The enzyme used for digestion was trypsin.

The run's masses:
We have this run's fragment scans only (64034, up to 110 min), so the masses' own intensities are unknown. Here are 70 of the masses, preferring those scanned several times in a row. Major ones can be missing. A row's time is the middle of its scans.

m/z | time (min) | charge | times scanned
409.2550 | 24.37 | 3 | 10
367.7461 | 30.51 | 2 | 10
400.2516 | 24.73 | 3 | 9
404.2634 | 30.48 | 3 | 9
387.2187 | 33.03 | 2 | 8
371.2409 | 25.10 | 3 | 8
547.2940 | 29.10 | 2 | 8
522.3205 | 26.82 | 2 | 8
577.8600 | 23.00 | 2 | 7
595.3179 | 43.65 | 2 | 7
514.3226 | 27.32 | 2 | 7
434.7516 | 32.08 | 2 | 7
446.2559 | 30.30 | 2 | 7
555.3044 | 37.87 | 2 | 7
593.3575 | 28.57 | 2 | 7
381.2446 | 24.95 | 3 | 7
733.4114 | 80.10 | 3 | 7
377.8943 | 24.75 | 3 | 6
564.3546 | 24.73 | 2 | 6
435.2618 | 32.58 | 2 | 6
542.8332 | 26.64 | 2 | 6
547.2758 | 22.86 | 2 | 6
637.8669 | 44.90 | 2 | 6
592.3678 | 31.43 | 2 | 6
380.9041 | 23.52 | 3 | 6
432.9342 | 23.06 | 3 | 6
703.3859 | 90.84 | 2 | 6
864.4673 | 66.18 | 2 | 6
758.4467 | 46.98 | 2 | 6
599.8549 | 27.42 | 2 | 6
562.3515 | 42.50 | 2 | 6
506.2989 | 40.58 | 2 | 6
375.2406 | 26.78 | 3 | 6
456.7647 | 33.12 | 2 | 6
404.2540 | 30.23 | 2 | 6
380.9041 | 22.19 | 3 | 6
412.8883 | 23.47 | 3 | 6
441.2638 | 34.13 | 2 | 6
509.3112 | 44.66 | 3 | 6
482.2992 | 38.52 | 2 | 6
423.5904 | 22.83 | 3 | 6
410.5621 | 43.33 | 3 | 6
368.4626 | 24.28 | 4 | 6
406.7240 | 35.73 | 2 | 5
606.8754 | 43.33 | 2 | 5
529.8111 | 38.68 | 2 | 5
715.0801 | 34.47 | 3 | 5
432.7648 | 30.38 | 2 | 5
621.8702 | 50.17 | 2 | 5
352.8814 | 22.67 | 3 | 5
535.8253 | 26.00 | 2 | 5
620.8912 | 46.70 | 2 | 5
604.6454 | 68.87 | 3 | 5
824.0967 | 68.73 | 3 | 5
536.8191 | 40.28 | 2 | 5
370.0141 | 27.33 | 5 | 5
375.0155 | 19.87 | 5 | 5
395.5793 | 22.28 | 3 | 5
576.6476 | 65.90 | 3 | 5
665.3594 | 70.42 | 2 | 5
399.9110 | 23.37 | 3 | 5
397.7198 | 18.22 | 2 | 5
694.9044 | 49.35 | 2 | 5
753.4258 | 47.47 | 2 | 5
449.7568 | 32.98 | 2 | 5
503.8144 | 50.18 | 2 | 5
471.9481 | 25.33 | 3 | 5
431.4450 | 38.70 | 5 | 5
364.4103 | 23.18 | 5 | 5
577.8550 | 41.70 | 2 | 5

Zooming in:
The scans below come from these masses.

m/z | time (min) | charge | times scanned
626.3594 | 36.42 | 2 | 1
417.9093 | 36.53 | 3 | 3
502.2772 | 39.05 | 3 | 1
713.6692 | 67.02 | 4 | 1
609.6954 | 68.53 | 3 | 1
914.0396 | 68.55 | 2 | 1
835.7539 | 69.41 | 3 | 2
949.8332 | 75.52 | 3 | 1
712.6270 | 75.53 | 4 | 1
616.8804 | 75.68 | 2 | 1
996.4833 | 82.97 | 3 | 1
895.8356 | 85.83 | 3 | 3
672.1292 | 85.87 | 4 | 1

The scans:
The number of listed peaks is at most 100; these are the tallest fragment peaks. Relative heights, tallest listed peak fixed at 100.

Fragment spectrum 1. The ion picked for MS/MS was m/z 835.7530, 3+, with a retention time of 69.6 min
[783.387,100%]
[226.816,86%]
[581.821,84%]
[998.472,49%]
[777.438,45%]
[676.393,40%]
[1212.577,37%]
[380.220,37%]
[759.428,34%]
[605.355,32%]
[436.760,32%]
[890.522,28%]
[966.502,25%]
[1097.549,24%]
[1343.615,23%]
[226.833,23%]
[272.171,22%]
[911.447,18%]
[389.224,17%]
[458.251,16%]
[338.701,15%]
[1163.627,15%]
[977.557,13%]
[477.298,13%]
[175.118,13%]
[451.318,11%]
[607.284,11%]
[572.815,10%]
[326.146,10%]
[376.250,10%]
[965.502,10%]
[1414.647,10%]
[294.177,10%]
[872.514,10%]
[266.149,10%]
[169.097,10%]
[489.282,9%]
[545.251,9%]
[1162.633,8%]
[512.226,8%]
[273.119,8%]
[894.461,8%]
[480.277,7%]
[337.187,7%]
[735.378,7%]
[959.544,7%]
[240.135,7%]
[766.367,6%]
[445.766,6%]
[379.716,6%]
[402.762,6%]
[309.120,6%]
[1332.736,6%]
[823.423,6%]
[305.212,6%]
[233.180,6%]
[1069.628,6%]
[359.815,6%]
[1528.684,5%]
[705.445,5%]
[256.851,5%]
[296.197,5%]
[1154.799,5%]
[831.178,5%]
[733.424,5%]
Peptide: (tmtpro)-ATQATLSNAMDVSQPNNWPR, 0.99
Ions assigned: y1 = 175.118, y2 = 272.171, SNA internal = 273.119, intact tag = 305.212, PNN internal = 326.146, b1 = 376.250, y3 = 458.251, b2 = 477.298, PNNW internal = 512.226, b3 = 605.355, b4 = 676.393, b5-H2O = 759.428, y6-NH3 = 766.367, b5 = 777.438, y6 = 783.387, b6-H2O = 872.514, b6 = 890.522, y7 = 911.447, b7-H2O = 959.544, b7 = 977.557, y8 = 998.472, y9 = 1097.549, b9 = 1162.633, y10 = 1212.577, y11 = 1343.615, y12 = 1414.647, y13 = 1528.684

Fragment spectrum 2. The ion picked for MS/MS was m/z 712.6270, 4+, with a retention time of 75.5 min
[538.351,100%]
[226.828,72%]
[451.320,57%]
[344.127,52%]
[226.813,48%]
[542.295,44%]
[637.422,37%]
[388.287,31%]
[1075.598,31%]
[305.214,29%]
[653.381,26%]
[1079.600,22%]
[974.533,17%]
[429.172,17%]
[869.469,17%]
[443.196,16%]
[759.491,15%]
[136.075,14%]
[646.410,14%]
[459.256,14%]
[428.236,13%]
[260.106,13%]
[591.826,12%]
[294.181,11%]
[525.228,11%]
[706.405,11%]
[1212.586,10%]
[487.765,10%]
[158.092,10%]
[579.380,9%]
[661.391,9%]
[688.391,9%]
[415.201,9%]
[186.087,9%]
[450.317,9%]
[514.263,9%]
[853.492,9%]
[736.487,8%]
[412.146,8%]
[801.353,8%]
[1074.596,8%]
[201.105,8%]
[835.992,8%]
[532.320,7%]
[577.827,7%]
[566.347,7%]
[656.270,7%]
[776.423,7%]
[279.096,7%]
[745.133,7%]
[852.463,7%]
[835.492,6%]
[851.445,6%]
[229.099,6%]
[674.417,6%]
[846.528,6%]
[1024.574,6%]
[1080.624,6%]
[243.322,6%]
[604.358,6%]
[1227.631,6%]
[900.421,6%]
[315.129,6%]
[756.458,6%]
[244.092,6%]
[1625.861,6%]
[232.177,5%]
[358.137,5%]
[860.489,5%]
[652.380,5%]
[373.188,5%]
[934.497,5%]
Peptide: NAGDAIMQVYDGTK(tmtpro)PMDVVSK(tmtpro), 0.99
Ions assigned: immonium Y = 136.075, a2 = 158.092, b2 = 186.087, AGD internal = 244.092, intact tag = 305.214, AGDA internal = 315.129, PMD internal = 344.127, b4 = 358.137, IMQ internal = 373.188, b5-NH3 = 412.146, b5 = 429.172, PMDV internal = 443.196, y1 = 451.320, b6-NH3 = 525.228, y2 = 538.351, y3 = 637.422, b7-NH3 = 656.270, DGTK(tmtpro) internal = 706.405, y4 = 736.487, y8++ = 756.458, K(tmtpro)PMD internal = 776.423, b8 = 801.353, y10++ = 835.492, y10++ iso1 = 835.992, b9 = 900.421, y12++ = 974.533, y7 = 1079.600

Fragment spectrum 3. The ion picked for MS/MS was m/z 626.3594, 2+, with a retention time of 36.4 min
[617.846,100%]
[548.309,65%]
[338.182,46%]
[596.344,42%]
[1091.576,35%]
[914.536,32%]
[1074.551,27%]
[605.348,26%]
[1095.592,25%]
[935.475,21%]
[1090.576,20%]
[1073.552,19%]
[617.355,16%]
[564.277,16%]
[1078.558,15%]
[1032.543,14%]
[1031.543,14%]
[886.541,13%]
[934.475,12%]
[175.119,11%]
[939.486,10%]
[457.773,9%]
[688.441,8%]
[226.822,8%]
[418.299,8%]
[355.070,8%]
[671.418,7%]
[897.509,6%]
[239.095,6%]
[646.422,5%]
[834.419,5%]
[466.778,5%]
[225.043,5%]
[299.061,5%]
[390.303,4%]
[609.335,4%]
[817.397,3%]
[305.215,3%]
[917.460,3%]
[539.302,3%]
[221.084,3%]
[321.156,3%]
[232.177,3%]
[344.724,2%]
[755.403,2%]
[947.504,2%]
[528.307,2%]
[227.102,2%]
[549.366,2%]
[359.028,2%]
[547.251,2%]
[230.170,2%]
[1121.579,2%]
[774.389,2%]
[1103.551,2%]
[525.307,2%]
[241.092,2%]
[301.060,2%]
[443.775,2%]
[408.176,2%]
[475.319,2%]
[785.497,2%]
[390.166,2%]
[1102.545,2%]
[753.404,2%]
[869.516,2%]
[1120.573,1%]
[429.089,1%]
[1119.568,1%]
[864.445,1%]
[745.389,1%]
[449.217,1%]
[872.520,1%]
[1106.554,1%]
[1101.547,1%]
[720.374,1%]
Peptide: (tmtpro)-LGGRPEYR, 0.99
Ions assigned: y1 = 175.119, intact tag = 305.215, y2-NH3 = 321.156, y2 = 338.182, b4++ = 344.724, PEY internal = 390.166, a1 = 390.303, b1 = 418.299, y3-H2O = 449.217, b6++ = 457.773, b2 = 475.319, b7++ = 539.302, y4-NH3 = 547.251, y4 = 564.277, prec-H2O++ = 617.355, prec-NH3++ = 617.846, b4-NH3 = 671.418, b4 = 688.441, y5 = 720.374, b5 = 785.497, y7-NH3 = 817.397, y7 = 834.419, a6 = 886.541, b6-NH3 = 897.509, b6 = 914.536

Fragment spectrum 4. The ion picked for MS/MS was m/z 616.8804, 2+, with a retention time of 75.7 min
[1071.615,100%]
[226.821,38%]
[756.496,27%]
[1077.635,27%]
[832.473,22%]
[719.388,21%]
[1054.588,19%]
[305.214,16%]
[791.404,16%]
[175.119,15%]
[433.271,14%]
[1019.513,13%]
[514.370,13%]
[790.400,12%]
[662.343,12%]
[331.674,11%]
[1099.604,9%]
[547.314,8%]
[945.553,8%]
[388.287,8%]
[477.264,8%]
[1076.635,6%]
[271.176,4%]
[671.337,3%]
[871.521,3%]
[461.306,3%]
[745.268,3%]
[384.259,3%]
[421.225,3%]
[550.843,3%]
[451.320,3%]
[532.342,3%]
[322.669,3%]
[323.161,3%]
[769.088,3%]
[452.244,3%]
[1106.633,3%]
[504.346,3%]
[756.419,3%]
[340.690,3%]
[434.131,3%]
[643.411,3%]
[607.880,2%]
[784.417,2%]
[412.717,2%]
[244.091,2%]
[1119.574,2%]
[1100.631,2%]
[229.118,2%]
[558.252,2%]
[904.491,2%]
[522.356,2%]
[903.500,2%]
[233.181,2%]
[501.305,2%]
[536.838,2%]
Peptide: (tmtpro)-GDLEIILR, 0.99
Ions assigned: y1 = 175.119, y2-NH3 = 271.176, intact tag = 305.214, y3-NH3 = 384.259, b2 = 477.264, y4 = 514.370, prec-H2O++ = 607.880, y5 = 643.411, b4 = 719.388, y6 = 756.496, b5 = 832.473, y7 = 871.521, b6 = 945.553

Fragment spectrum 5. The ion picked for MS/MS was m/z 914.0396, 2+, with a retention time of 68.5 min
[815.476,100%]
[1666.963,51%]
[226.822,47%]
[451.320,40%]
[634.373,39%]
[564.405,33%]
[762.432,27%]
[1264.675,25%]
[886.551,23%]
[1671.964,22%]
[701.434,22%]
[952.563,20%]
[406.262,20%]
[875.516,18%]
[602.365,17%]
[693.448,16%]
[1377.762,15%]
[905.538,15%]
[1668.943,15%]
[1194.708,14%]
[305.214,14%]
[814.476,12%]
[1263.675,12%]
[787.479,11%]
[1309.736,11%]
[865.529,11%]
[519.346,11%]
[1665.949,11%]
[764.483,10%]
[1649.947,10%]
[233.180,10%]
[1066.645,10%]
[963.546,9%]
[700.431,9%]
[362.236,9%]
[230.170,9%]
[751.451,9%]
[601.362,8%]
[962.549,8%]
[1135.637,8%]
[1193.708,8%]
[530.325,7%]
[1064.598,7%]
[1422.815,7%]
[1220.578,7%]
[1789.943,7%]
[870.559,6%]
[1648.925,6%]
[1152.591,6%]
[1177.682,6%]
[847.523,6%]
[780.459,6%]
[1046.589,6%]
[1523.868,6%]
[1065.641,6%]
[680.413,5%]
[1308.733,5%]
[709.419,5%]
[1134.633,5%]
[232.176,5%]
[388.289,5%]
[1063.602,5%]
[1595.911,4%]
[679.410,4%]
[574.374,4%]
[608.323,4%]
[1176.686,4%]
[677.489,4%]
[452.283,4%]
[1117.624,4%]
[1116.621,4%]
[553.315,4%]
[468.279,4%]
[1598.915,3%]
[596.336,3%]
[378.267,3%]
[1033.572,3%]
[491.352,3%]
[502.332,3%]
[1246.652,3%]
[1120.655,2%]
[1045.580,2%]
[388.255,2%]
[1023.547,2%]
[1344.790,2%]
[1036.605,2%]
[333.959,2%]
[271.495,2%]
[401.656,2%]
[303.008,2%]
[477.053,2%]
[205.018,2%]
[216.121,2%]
Peptide: (tmtpro)-TIDQLSTAELK(tmtpro), 0.99
Ions assigned: intact tag = 305.214, a1 = 378.267, b1 = 406.262, y1 = 451.320, a2 = 491.352, b2 = 519.346, y2 = 564.405, b3 = 634.373, y3 = 693.448, b4 = 762.432, y4 = 764.483, y5-H2O = 847.523, y5 = 865.529, b5 = 875.516, y6 = 952.563, b6 = 962.549, b6 iso1 = 963.546, b7-H2O = 1045.580, b7 = 1063.602, y7 = 1065.641, b8-H2O = 1116.621, b8-H2O iso1 = 1117.624, b8 = 1134.633, y8-NH3 = 1176.686, y8 = 1193.708, b9-NH3 = 1246.652, b9 = 1263.675, y9 = 1308.733

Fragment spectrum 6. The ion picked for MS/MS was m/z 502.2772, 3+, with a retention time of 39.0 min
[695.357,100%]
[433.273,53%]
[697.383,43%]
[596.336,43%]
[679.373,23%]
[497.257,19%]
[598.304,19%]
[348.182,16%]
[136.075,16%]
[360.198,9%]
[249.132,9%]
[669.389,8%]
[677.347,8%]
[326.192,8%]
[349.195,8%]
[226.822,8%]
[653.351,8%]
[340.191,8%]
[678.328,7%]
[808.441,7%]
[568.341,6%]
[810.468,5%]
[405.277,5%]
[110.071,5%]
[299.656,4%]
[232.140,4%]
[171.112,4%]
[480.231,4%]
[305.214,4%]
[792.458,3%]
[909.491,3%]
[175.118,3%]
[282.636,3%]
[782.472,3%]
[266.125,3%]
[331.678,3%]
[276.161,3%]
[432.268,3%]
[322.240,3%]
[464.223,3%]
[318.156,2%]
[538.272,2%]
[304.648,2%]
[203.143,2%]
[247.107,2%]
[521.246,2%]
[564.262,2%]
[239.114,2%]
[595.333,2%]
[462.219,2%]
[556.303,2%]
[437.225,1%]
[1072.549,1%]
Peptide: (tmtpro)-QYTIPTHQGR, 0.99
Ions assigned: immonium H = 110.071, immonium Y = 136.075, y1 = 175.118, y2 = 232.140, TH internal = 239.114, y4++ = 249.132, HQ internal = 266.125, y5++ = 299.656, intact tag = 305.214, y6++ = 348.182, y3 = 360.198, a1 = 405.277, b1 = 433.273, PTHQ internal = 464.223, y4-NH3 = 480.231, y4 = 497.257, PTHQG internal = 521.246, a2 = 568.341, b2 = 596.336, y5 = 598.304, a3 = 669.389, y6-H2O = 677.347, y6-NH3 = 678.328, b3-H2O = 679.373, y6 = 695.357, b3 = 697.383, a4 = 782.472, b4-H2O = 792.458, y7 = 808.441, b4 = 810.468, y8 = 909.491, y9 = 1072.549

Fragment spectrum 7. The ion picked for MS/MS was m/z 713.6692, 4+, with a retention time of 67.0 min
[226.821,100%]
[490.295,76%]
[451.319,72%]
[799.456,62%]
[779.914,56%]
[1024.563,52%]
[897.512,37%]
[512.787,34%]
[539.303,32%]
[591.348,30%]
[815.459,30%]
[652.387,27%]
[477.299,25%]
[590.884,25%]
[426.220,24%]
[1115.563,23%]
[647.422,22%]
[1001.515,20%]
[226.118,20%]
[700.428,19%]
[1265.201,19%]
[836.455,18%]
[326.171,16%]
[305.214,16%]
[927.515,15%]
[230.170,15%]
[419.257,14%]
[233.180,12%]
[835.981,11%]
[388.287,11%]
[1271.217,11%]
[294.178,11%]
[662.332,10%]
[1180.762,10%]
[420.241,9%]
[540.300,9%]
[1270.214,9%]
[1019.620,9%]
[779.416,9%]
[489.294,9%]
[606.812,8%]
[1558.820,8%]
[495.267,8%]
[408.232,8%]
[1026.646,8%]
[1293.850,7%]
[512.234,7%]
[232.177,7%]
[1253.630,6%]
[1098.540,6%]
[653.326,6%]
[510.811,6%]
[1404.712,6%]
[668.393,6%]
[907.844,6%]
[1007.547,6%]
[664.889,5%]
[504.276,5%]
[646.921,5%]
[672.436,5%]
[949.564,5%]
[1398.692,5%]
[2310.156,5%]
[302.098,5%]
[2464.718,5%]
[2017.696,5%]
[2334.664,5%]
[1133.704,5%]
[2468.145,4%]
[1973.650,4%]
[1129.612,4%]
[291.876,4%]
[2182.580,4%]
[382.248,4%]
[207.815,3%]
Peptide: (tmtpro)-TK(tmtpro)DLDFDDLPAEK(tmtpro)K(tmtpro), 0.99
Ions assigned: intact tag = 305.214, DLP internal = 326.171, y1 = 451.319, b3++ = 477.299, y12++++ = 504.276, y5++ = 590.884, b5++ = 591.348, y6++ = 647.422, b6++ = 664.889, b8++ = 779.914, y9++ = 835.981, b9++ = 836.455, y12++ = 1007.547, y5 = 1180.762, y6 = 1293.850, b8 = 1558.820

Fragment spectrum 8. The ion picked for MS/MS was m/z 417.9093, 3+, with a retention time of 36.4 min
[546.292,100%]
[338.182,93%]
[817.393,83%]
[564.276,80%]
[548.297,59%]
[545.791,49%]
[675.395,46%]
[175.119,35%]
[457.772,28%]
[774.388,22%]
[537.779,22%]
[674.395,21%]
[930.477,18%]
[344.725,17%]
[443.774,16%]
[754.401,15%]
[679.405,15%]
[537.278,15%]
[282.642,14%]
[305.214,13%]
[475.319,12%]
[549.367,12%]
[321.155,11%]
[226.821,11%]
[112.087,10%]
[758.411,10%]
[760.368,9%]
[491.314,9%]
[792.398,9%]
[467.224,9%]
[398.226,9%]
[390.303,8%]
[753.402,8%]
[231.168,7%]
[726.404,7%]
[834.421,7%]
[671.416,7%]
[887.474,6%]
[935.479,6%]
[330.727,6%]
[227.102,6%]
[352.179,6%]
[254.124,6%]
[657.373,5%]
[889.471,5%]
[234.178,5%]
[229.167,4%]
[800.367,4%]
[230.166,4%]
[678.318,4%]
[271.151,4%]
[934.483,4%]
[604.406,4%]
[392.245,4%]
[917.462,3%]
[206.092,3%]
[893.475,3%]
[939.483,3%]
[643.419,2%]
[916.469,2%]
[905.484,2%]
Same neutral mass as scan 3, in a different charge state and at about the same time. Recurring here: scan 3's b2, b4++, b6++, y1, y2, y4 and y7.
Peptide: (tmtpro)-LGGRPEYR, 0.99
Ions assigned: immonium R-NH3 = 112.087, y1 = 175.119, PE internal = 227.102, GGR internal = 271.151, y4++ = 282.642, intact tag = 305.214, y2-NH3 = 321.155, y2 = 338.182, b4++ = 344.725, y5-NH3++ = 352.179, a1 = 390.303, b6++ = 457.772, y3 = 467.224, b2 = 475.319, y4 = 564.276, b4-NH3 = 671.416, y6-NH3 = 760.368, y7-NH3 = 817.393, y7 = 834.421

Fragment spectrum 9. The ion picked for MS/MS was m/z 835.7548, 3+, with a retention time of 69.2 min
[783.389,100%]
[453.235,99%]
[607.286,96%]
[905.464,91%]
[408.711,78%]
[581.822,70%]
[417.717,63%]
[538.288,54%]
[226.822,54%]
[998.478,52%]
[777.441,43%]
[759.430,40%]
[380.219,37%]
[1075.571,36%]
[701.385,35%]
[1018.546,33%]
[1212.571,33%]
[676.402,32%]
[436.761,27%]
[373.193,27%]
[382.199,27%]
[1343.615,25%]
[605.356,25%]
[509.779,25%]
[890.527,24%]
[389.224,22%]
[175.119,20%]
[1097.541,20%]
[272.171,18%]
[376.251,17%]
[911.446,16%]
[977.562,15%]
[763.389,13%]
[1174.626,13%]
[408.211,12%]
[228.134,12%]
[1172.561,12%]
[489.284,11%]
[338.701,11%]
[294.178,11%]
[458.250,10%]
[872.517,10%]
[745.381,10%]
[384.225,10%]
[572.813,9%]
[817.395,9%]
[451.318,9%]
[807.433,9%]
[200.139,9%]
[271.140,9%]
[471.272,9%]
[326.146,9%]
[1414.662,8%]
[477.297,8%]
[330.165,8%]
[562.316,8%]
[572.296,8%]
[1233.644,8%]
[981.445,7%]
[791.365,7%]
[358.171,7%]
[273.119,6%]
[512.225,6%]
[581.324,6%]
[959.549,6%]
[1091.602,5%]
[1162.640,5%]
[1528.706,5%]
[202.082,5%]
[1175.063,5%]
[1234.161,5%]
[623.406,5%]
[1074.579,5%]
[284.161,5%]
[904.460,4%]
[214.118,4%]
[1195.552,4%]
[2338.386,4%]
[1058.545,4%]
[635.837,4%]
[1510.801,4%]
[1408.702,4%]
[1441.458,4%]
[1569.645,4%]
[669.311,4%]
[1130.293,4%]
The same precursor as scan 1 and at about the same time. Recurring here: that scan's y6, y7, y8, y9, y10, y11, y12 and y13.
Peptide: (tmtpro)-ATQATLSNAMDVSQPNNWPR, 0.99
Ions assigned: y1 = 175.119, y2 = 272.171, SNA internal = 273.119, PNN internal = 326.146, b1 = 376.251, y3 = 458.250, b2 = 477.297, PNNW internal = 512.225, y4 = 572.296, b3 = 605.356, y5-NH3 = 669.311, b4 = 676.402, b5-H2O = 759.430, b5 = 777.441, y6 = 783.389, b6-H2O = 872.517, b6 = 890.527, y7 = 911.446, b7-H2O = 959.549, b7 = 977.562, y8-NH3 = 981.445, y8 = 998.478, b8-NH3 = 1074.579, b8 = 1091.602, y9 = 1097.541, b9 = 1162.640, y10-NH3 = 1195.552, y10 = 1212.571, y11 = 1343.615, b11 = 1408.702, y12 = 1414.662, y13 = 1528.706

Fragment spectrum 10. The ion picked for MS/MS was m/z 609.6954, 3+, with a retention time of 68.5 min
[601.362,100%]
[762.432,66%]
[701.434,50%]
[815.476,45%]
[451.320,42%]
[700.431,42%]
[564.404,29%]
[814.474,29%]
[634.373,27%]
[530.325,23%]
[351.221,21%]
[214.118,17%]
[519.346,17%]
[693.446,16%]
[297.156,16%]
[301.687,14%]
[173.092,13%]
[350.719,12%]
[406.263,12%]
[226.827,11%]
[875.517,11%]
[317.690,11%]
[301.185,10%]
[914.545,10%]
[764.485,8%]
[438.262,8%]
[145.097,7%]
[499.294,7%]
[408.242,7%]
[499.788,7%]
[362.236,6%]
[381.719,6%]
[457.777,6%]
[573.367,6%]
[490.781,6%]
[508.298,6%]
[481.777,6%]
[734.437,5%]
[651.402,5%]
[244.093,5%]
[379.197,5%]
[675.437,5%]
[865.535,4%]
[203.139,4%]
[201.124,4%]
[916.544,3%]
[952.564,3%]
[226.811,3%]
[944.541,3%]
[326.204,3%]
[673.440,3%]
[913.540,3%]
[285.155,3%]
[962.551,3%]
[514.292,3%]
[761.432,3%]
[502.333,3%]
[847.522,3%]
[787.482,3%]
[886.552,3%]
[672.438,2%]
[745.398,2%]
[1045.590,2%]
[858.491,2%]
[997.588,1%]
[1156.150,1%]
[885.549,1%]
Same neutral mass as scan 5, at another charge and at about the same time. Recurring here: scan 5's b5, b6, y1, y2, y3, y4, y5 and y6.
Peptide: (tmtpro)-TIDQLSTAELK(tmtpro), 0.99
Ions assigned: b1 = 406.263, y1 = 451.320, b2 = 519.346, y2 = 564.404, b3 = 634.373, y3-H2O = 675.437, y3 = 693.446, a4 = 734.437, b4 = 762.432, y4 = 764.485, y5-H2O = 847.522, b5-NH3 = 858.491, y5 = 865.535, b5 = 875.517, b6-H2O = 944.541, y6 = 952.564, b6 = 962.551, b7-H2O = 1045.590

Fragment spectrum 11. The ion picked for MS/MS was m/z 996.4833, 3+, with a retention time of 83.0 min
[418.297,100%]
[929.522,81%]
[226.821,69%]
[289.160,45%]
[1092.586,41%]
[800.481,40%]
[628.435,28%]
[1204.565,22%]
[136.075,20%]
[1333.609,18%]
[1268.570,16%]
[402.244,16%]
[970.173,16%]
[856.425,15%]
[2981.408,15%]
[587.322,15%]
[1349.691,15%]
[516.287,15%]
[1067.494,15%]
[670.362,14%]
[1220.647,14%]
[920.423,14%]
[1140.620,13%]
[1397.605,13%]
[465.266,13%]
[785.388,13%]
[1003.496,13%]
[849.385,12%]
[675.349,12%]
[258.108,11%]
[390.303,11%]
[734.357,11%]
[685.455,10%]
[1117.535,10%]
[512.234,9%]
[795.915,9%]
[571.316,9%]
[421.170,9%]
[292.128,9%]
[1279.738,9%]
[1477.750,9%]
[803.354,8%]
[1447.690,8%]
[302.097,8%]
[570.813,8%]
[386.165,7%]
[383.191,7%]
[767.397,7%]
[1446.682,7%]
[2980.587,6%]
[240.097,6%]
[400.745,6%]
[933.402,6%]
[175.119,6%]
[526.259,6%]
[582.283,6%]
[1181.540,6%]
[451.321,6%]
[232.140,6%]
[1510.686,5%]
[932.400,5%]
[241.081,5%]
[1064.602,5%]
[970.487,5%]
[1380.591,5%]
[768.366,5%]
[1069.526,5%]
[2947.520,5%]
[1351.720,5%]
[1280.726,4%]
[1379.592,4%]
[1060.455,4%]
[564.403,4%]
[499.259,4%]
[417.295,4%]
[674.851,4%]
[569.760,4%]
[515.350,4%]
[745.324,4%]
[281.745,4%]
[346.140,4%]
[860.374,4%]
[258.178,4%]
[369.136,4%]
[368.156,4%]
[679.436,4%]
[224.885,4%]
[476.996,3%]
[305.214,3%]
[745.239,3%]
Peptide: (tmtpro)-LPLGDEYQEQLESNFADM(ox)ANIGGR, 0.99
Ions assigned: immonium Y = 136.075, y1 = 175.119, y2 = 232.140, QE-H2O internal = 240.097, QE internal = 258.108, y3 = 289.160, YQ internal = 292.128, GDE internal = 302.097, intact tag = 305.214, QEQ-H2O internal = 368.156, PLGD internal = 383.191, QEQ internal = 386.165, a1 = 390.303, y4 = 402.244, b1 = 418.297, EYQ internal = 421.170, y5-NH3 = 499.259, PLGDE internal = 512.234, b2 = 515.350, y5 = 516.287, y6 = 587.322, b3 = 628.435, y7-CH4SO = 670.362, b4 = 685.455, y7 = 734.357, y8-CH4SO = 785.388, b5 = 800.481, y8 = 849.385, y9-CH4SO = 856.425, y9 = 920.423, b6 = 929.522, y10-CH4SO = 1003.496, y10 = 1067.494, b7 = 1092.586, y11-CH4SO = 1117.535, y11 = 1181.540, y12-CH4SO = 1204.565, b8 = 1220.647, y12 = 1268.570, y13-CH4SO = 1333.609, b9 = 1349.691, y13-H2O = 1379.592, y13-NH3 = 1380.591, y13 = 1397.605, b10 = 1477.750, y14 = 1510.686

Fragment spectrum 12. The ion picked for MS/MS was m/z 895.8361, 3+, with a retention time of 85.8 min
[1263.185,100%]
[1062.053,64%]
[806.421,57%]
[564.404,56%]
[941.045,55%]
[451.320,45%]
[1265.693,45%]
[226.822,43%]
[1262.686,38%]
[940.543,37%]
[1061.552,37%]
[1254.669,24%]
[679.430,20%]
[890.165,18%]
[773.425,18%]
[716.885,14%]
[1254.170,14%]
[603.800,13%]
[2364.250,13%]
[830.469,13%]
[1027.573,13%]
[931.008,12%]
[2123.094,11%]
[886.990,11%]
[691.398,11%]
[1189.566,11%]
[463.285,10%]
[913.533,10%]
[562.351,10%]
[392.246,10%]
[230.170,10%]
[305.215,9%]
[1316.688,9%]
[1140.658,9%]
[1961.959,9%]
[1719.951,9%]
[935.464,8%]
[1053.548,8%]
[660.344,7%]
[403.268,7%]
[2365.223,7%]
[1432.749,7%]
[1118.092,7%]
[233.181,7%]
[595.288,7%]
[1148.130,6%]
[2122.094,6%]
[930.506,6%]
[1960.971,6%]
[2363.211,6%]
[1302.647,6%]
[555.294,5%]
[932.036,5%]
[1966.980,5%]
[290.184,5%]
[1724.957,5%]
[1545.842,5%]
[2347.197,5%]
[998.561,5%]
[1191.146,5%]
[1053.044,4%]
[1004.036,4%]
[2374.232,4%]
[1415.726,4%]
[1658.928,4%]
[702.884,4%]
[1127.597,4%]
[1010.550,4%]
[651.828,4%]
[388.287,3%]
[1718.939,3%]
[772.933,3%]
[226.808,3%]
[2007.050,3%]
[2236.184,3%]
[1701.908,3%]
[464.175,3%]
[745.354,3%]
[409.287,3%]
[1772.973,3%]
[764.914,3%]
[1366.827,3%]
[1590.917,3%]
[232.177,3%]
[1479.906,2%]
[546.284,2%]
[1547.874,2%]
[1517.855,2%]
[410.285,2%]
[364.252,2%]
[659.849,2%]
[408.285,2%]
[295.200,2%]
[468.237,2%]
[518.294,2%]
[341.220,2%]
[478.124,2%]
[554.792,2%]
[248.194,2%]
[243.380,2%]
Peptide: (tmtpro)-SAVEDERDIILLNSFDIK(tmtpro), 0.99
Ions assigned: intact tag = 305.215, LLN internal = 341.220, a1 = 364.252, b1 = 392.246, y1 = 451.320, b2 = 463.285, NSFD internal = 464.175, b7++ = 546.284, b3 = 562.351, y2 = 564.404, b8-NH3++ = 595.288, b8++ = 603.800, b9-NH3++ = 651.828, b9++ = 660.344, y3 = 679.430, b4 = 691.398, b10++ = 716.885, b11-NH3++ = 764.914, b11++ = 773.425, b5 = 806.421, b13++ = 886.990, prec-NH3+++ = 890.165, y5 = 913.533, b14++ = 930.506, b14++ iso1 = 931.008, y13-NH3++ = 932.036, b6 = 935.464, y13++ = 940.543, y13++ iso1 = 941.045, b15++ = 1004.036, y6-NH3 = 1010.550, y6 = 1027.573, b16-NH3++ = 1053.044, b16-NH3++ iso1 = 1053.548, b16++ = 1061.552, b16++ iso1 = 1062.053, b17++ = 1118.092, y7 = 1140.658, b8-NH3 = 1189.566, b9-NH3 = 1302.647, y9 = 1366.827, b10-NH3 = 1415.726, b10 = 1432.749, y10 = 1479.906, a11 = 1517.855, b11 = 1545.842, b12 = 1658.928, b13 = 1772.973, b16 = 2122.094, b16 iso1 = 2123.094

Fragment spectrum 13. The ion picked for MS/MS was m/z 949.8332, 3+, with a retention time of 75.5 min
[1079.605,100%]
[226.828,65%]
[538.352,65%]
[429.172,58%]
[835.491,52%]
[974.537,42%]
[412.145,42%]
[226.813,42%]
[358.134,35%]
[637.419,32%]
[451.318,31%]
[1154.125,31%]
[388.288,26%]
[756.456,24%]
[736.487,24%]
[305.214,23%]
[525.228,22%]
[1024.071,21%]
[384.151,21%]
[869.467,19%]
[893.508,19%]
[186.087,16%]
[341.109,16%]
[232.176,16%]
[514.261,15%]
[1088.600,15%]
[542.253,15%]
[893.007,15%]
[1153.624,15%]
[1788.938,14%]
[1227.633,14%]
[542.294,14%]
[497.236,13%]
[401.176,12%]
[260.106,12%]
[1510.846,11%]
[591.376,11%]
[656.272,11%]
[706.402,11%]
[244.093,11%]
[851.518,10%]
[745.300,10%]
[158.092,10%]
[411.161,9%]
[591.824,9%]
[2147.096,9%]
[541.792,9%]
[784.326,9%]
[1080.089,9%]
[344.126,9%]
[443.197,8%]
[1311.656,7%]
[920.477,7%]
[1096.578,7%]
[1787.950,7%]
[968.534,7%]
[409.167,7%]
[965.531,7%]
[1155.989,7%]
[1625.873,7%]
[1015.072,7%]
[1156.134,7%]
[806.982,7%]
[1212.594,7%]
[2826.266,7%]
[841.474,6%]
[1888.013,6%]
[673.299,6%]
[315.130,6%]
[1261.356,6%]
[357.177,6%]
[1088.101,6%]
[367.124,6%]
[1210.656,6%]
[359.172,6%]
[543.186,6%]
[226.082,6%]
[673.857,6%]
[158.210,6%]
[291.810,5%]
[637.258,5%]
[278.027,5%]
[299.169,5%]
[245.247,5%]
The same neutral mass as scan 2, at another charge and at about the same time. Shared peaks include scan 2's y1, y2, y3, y4, y7, y8++, y10++ and y12++.
Peptide: NAGDAIMQVYDGTK(tmtpro)PMDVVSK(tmtpro), 0.99
Ions assigned: a2 = 158.092, b2 = 186.087, b3-NH3 = 226.082, AGD internal = 244.093, MQ internal = 260.106, intact tag = 305.214, AGDA internal = 315.130, b4-NH3 = 341.109, PMD internal = 344.126, GDAI internal = 357.177, b4 = 358.134, MQV internal = 359.172, a5 = 401.176, b5-H2O = 411.161, b5-NH3 = 412.145, b5 = 429.172, PMDV internal = 443.197, y1 = 451.318, a6 = 514.261, b6-NH3 = 525.228, y2 = 538.352, b6 = 542.253, GTK(tmtpro) internal = 591.376, y3 = 637.419, b7-NH3 = 656.272, b7 = 673.299, DGTK(tmtpro) internal = 706.402, y4 = 736.487, y8++ = 756.456, b8-NH3 = 784.326, y9++ = 806.982, y10++ = 835.491, y5 = 851.518, y11++ = 893.007, y11++ iso1 = 893.508, y6-NH3 = 965.531, y12++ = 974.537, y13-H2O++ = 1015.072, y13++ = 1024.071, y7 = 1079.605, y14++ = 1088.101, y14++ iso1 = 1088.600, y15++ = 1153.624, y15++ iso1 = 1154.125

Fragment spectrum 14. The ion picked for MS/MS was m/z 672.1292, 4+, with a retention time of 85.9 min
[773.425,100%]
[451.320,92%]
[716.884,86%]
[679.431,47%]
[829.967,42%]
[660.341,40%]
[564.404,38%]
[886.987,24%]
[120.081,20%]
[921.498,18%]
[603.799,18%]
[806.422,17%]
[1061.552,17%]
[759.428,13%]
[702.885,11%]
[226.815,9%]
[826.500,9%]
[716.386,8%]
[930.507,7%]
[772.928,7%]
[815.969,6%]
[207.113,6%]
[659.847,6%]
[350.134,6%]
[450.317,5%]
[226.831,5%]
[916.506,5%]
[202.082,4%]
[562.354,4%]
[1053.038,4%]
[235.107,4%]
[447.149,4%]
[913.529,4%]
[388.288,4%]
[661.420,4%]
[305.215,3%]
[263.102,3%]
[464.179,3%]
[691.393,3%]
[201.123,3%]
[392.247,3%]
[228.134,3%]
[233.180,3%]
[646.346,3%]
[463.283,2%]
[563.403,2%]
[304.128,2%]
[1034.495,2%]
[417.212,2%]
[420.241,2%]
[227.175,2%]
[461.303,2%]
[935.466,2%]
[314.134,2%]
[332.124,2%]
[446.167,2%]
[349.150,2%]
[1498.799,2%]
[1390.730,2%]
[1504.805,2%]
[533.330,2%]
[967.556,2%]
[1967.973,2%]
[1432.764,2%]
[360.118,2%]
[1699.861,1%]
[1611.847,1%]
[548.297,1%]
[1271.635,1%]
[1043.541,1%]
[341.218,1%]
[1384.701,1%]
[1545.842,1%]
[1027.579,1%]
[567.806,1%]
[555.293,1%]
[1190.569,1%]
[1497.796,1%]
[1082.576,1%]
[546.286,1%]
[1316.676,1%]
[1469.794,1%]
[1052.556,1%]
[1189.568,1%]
The same neutral mass as scan 12, in a different charge state and at about the same time. The peaks in common include scan 12's b13++, b14++, b16++, y1, y2, y3, y5 and y6.
Peptide: (tmtpro)-SAVEDERDIILLNSFDIK(tmtpro), 0.99
Ions assigned: immonium F = 120.081, NS internal = 202.082, SF-CO internal = 207.113, II internal = 227.175, LN internal = 228.134, SF internal = 235.107, FD internal = 263.102, intact tag = 305.215, SFD-H2O internal = 332.124, LLN internal = 341.218, NSF internal = 349.150, SFD internal = 350.134, b1 = 392.247, y1 = 451.320, b2 = 463.283, NSFD internal = 464.179, b7++ = 546.286, b3 = 562.354, y2 = 564.404, b8++ = 603.799, b9++ = 660.341, y3-H2O = 661.420, y3 = 679.431, b4 = 691.393, b10++ = 716.884, b11++ = 773.425, b5 = 806.422, y4 = 826.500, b12++ = 829.967, b13++ = 886.987, y5 = 913.529, b14-H2O++ = 921.498, b14++ = 930.507, b6 = 935.466, y6 = 1027.579, b16-H2O++ = 1052.556, b16-NH3++ = 1053.038, b16++ = 1061.552, b8-NH3 = 1189.568, b8-NH3 iso1 = 1190.569, b10 = 1432.764, b11 = 1545.842

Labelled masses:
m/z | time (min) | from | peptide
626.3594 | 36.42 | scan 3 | (tmtpro)-LGGRPEYR
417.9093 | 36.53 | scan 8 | (tmtpro)-LGGRPEYR
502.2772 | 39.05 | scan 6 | (tmtpro)-QYTIPTHQGR
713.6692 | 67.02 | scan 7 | (tmtpro)-TK(tmtpro)DLDFDDLPAEK(tmtpro)K(tmtpro)
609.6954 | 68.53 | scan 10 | (tmtpro)-TIDQLSTAELK(tmtpro)
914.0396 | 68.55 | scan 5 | (tmtpro)-TIDQLSTAELK(tmtpro)
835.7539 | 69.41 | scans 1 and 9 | (tmtpro)-ATQATLSNAMDVSQPNNWPR
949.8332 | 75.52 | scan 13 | NAGDAIMQVYDGTK(tmtpro)PMDVVSK(tmtpro)
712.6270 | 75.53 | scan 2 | NAGDAIMQVYDGTK(tmtpro)PMDVVSK(tmtpro)
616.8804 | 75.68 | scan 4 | (tmtpro)-GDLEIILR
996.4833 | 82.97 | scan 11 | (tmtpro)-LPLGDEYQEQLESNFADM(ox)ANIGGR
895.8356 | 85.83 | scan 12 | (tmtpro)-SAVEDERDIILLNSFDIK(tmtpro)
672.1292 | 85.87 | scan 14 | (tmtpro)-SAVEDERDIILLNSFDIK(tmtpro)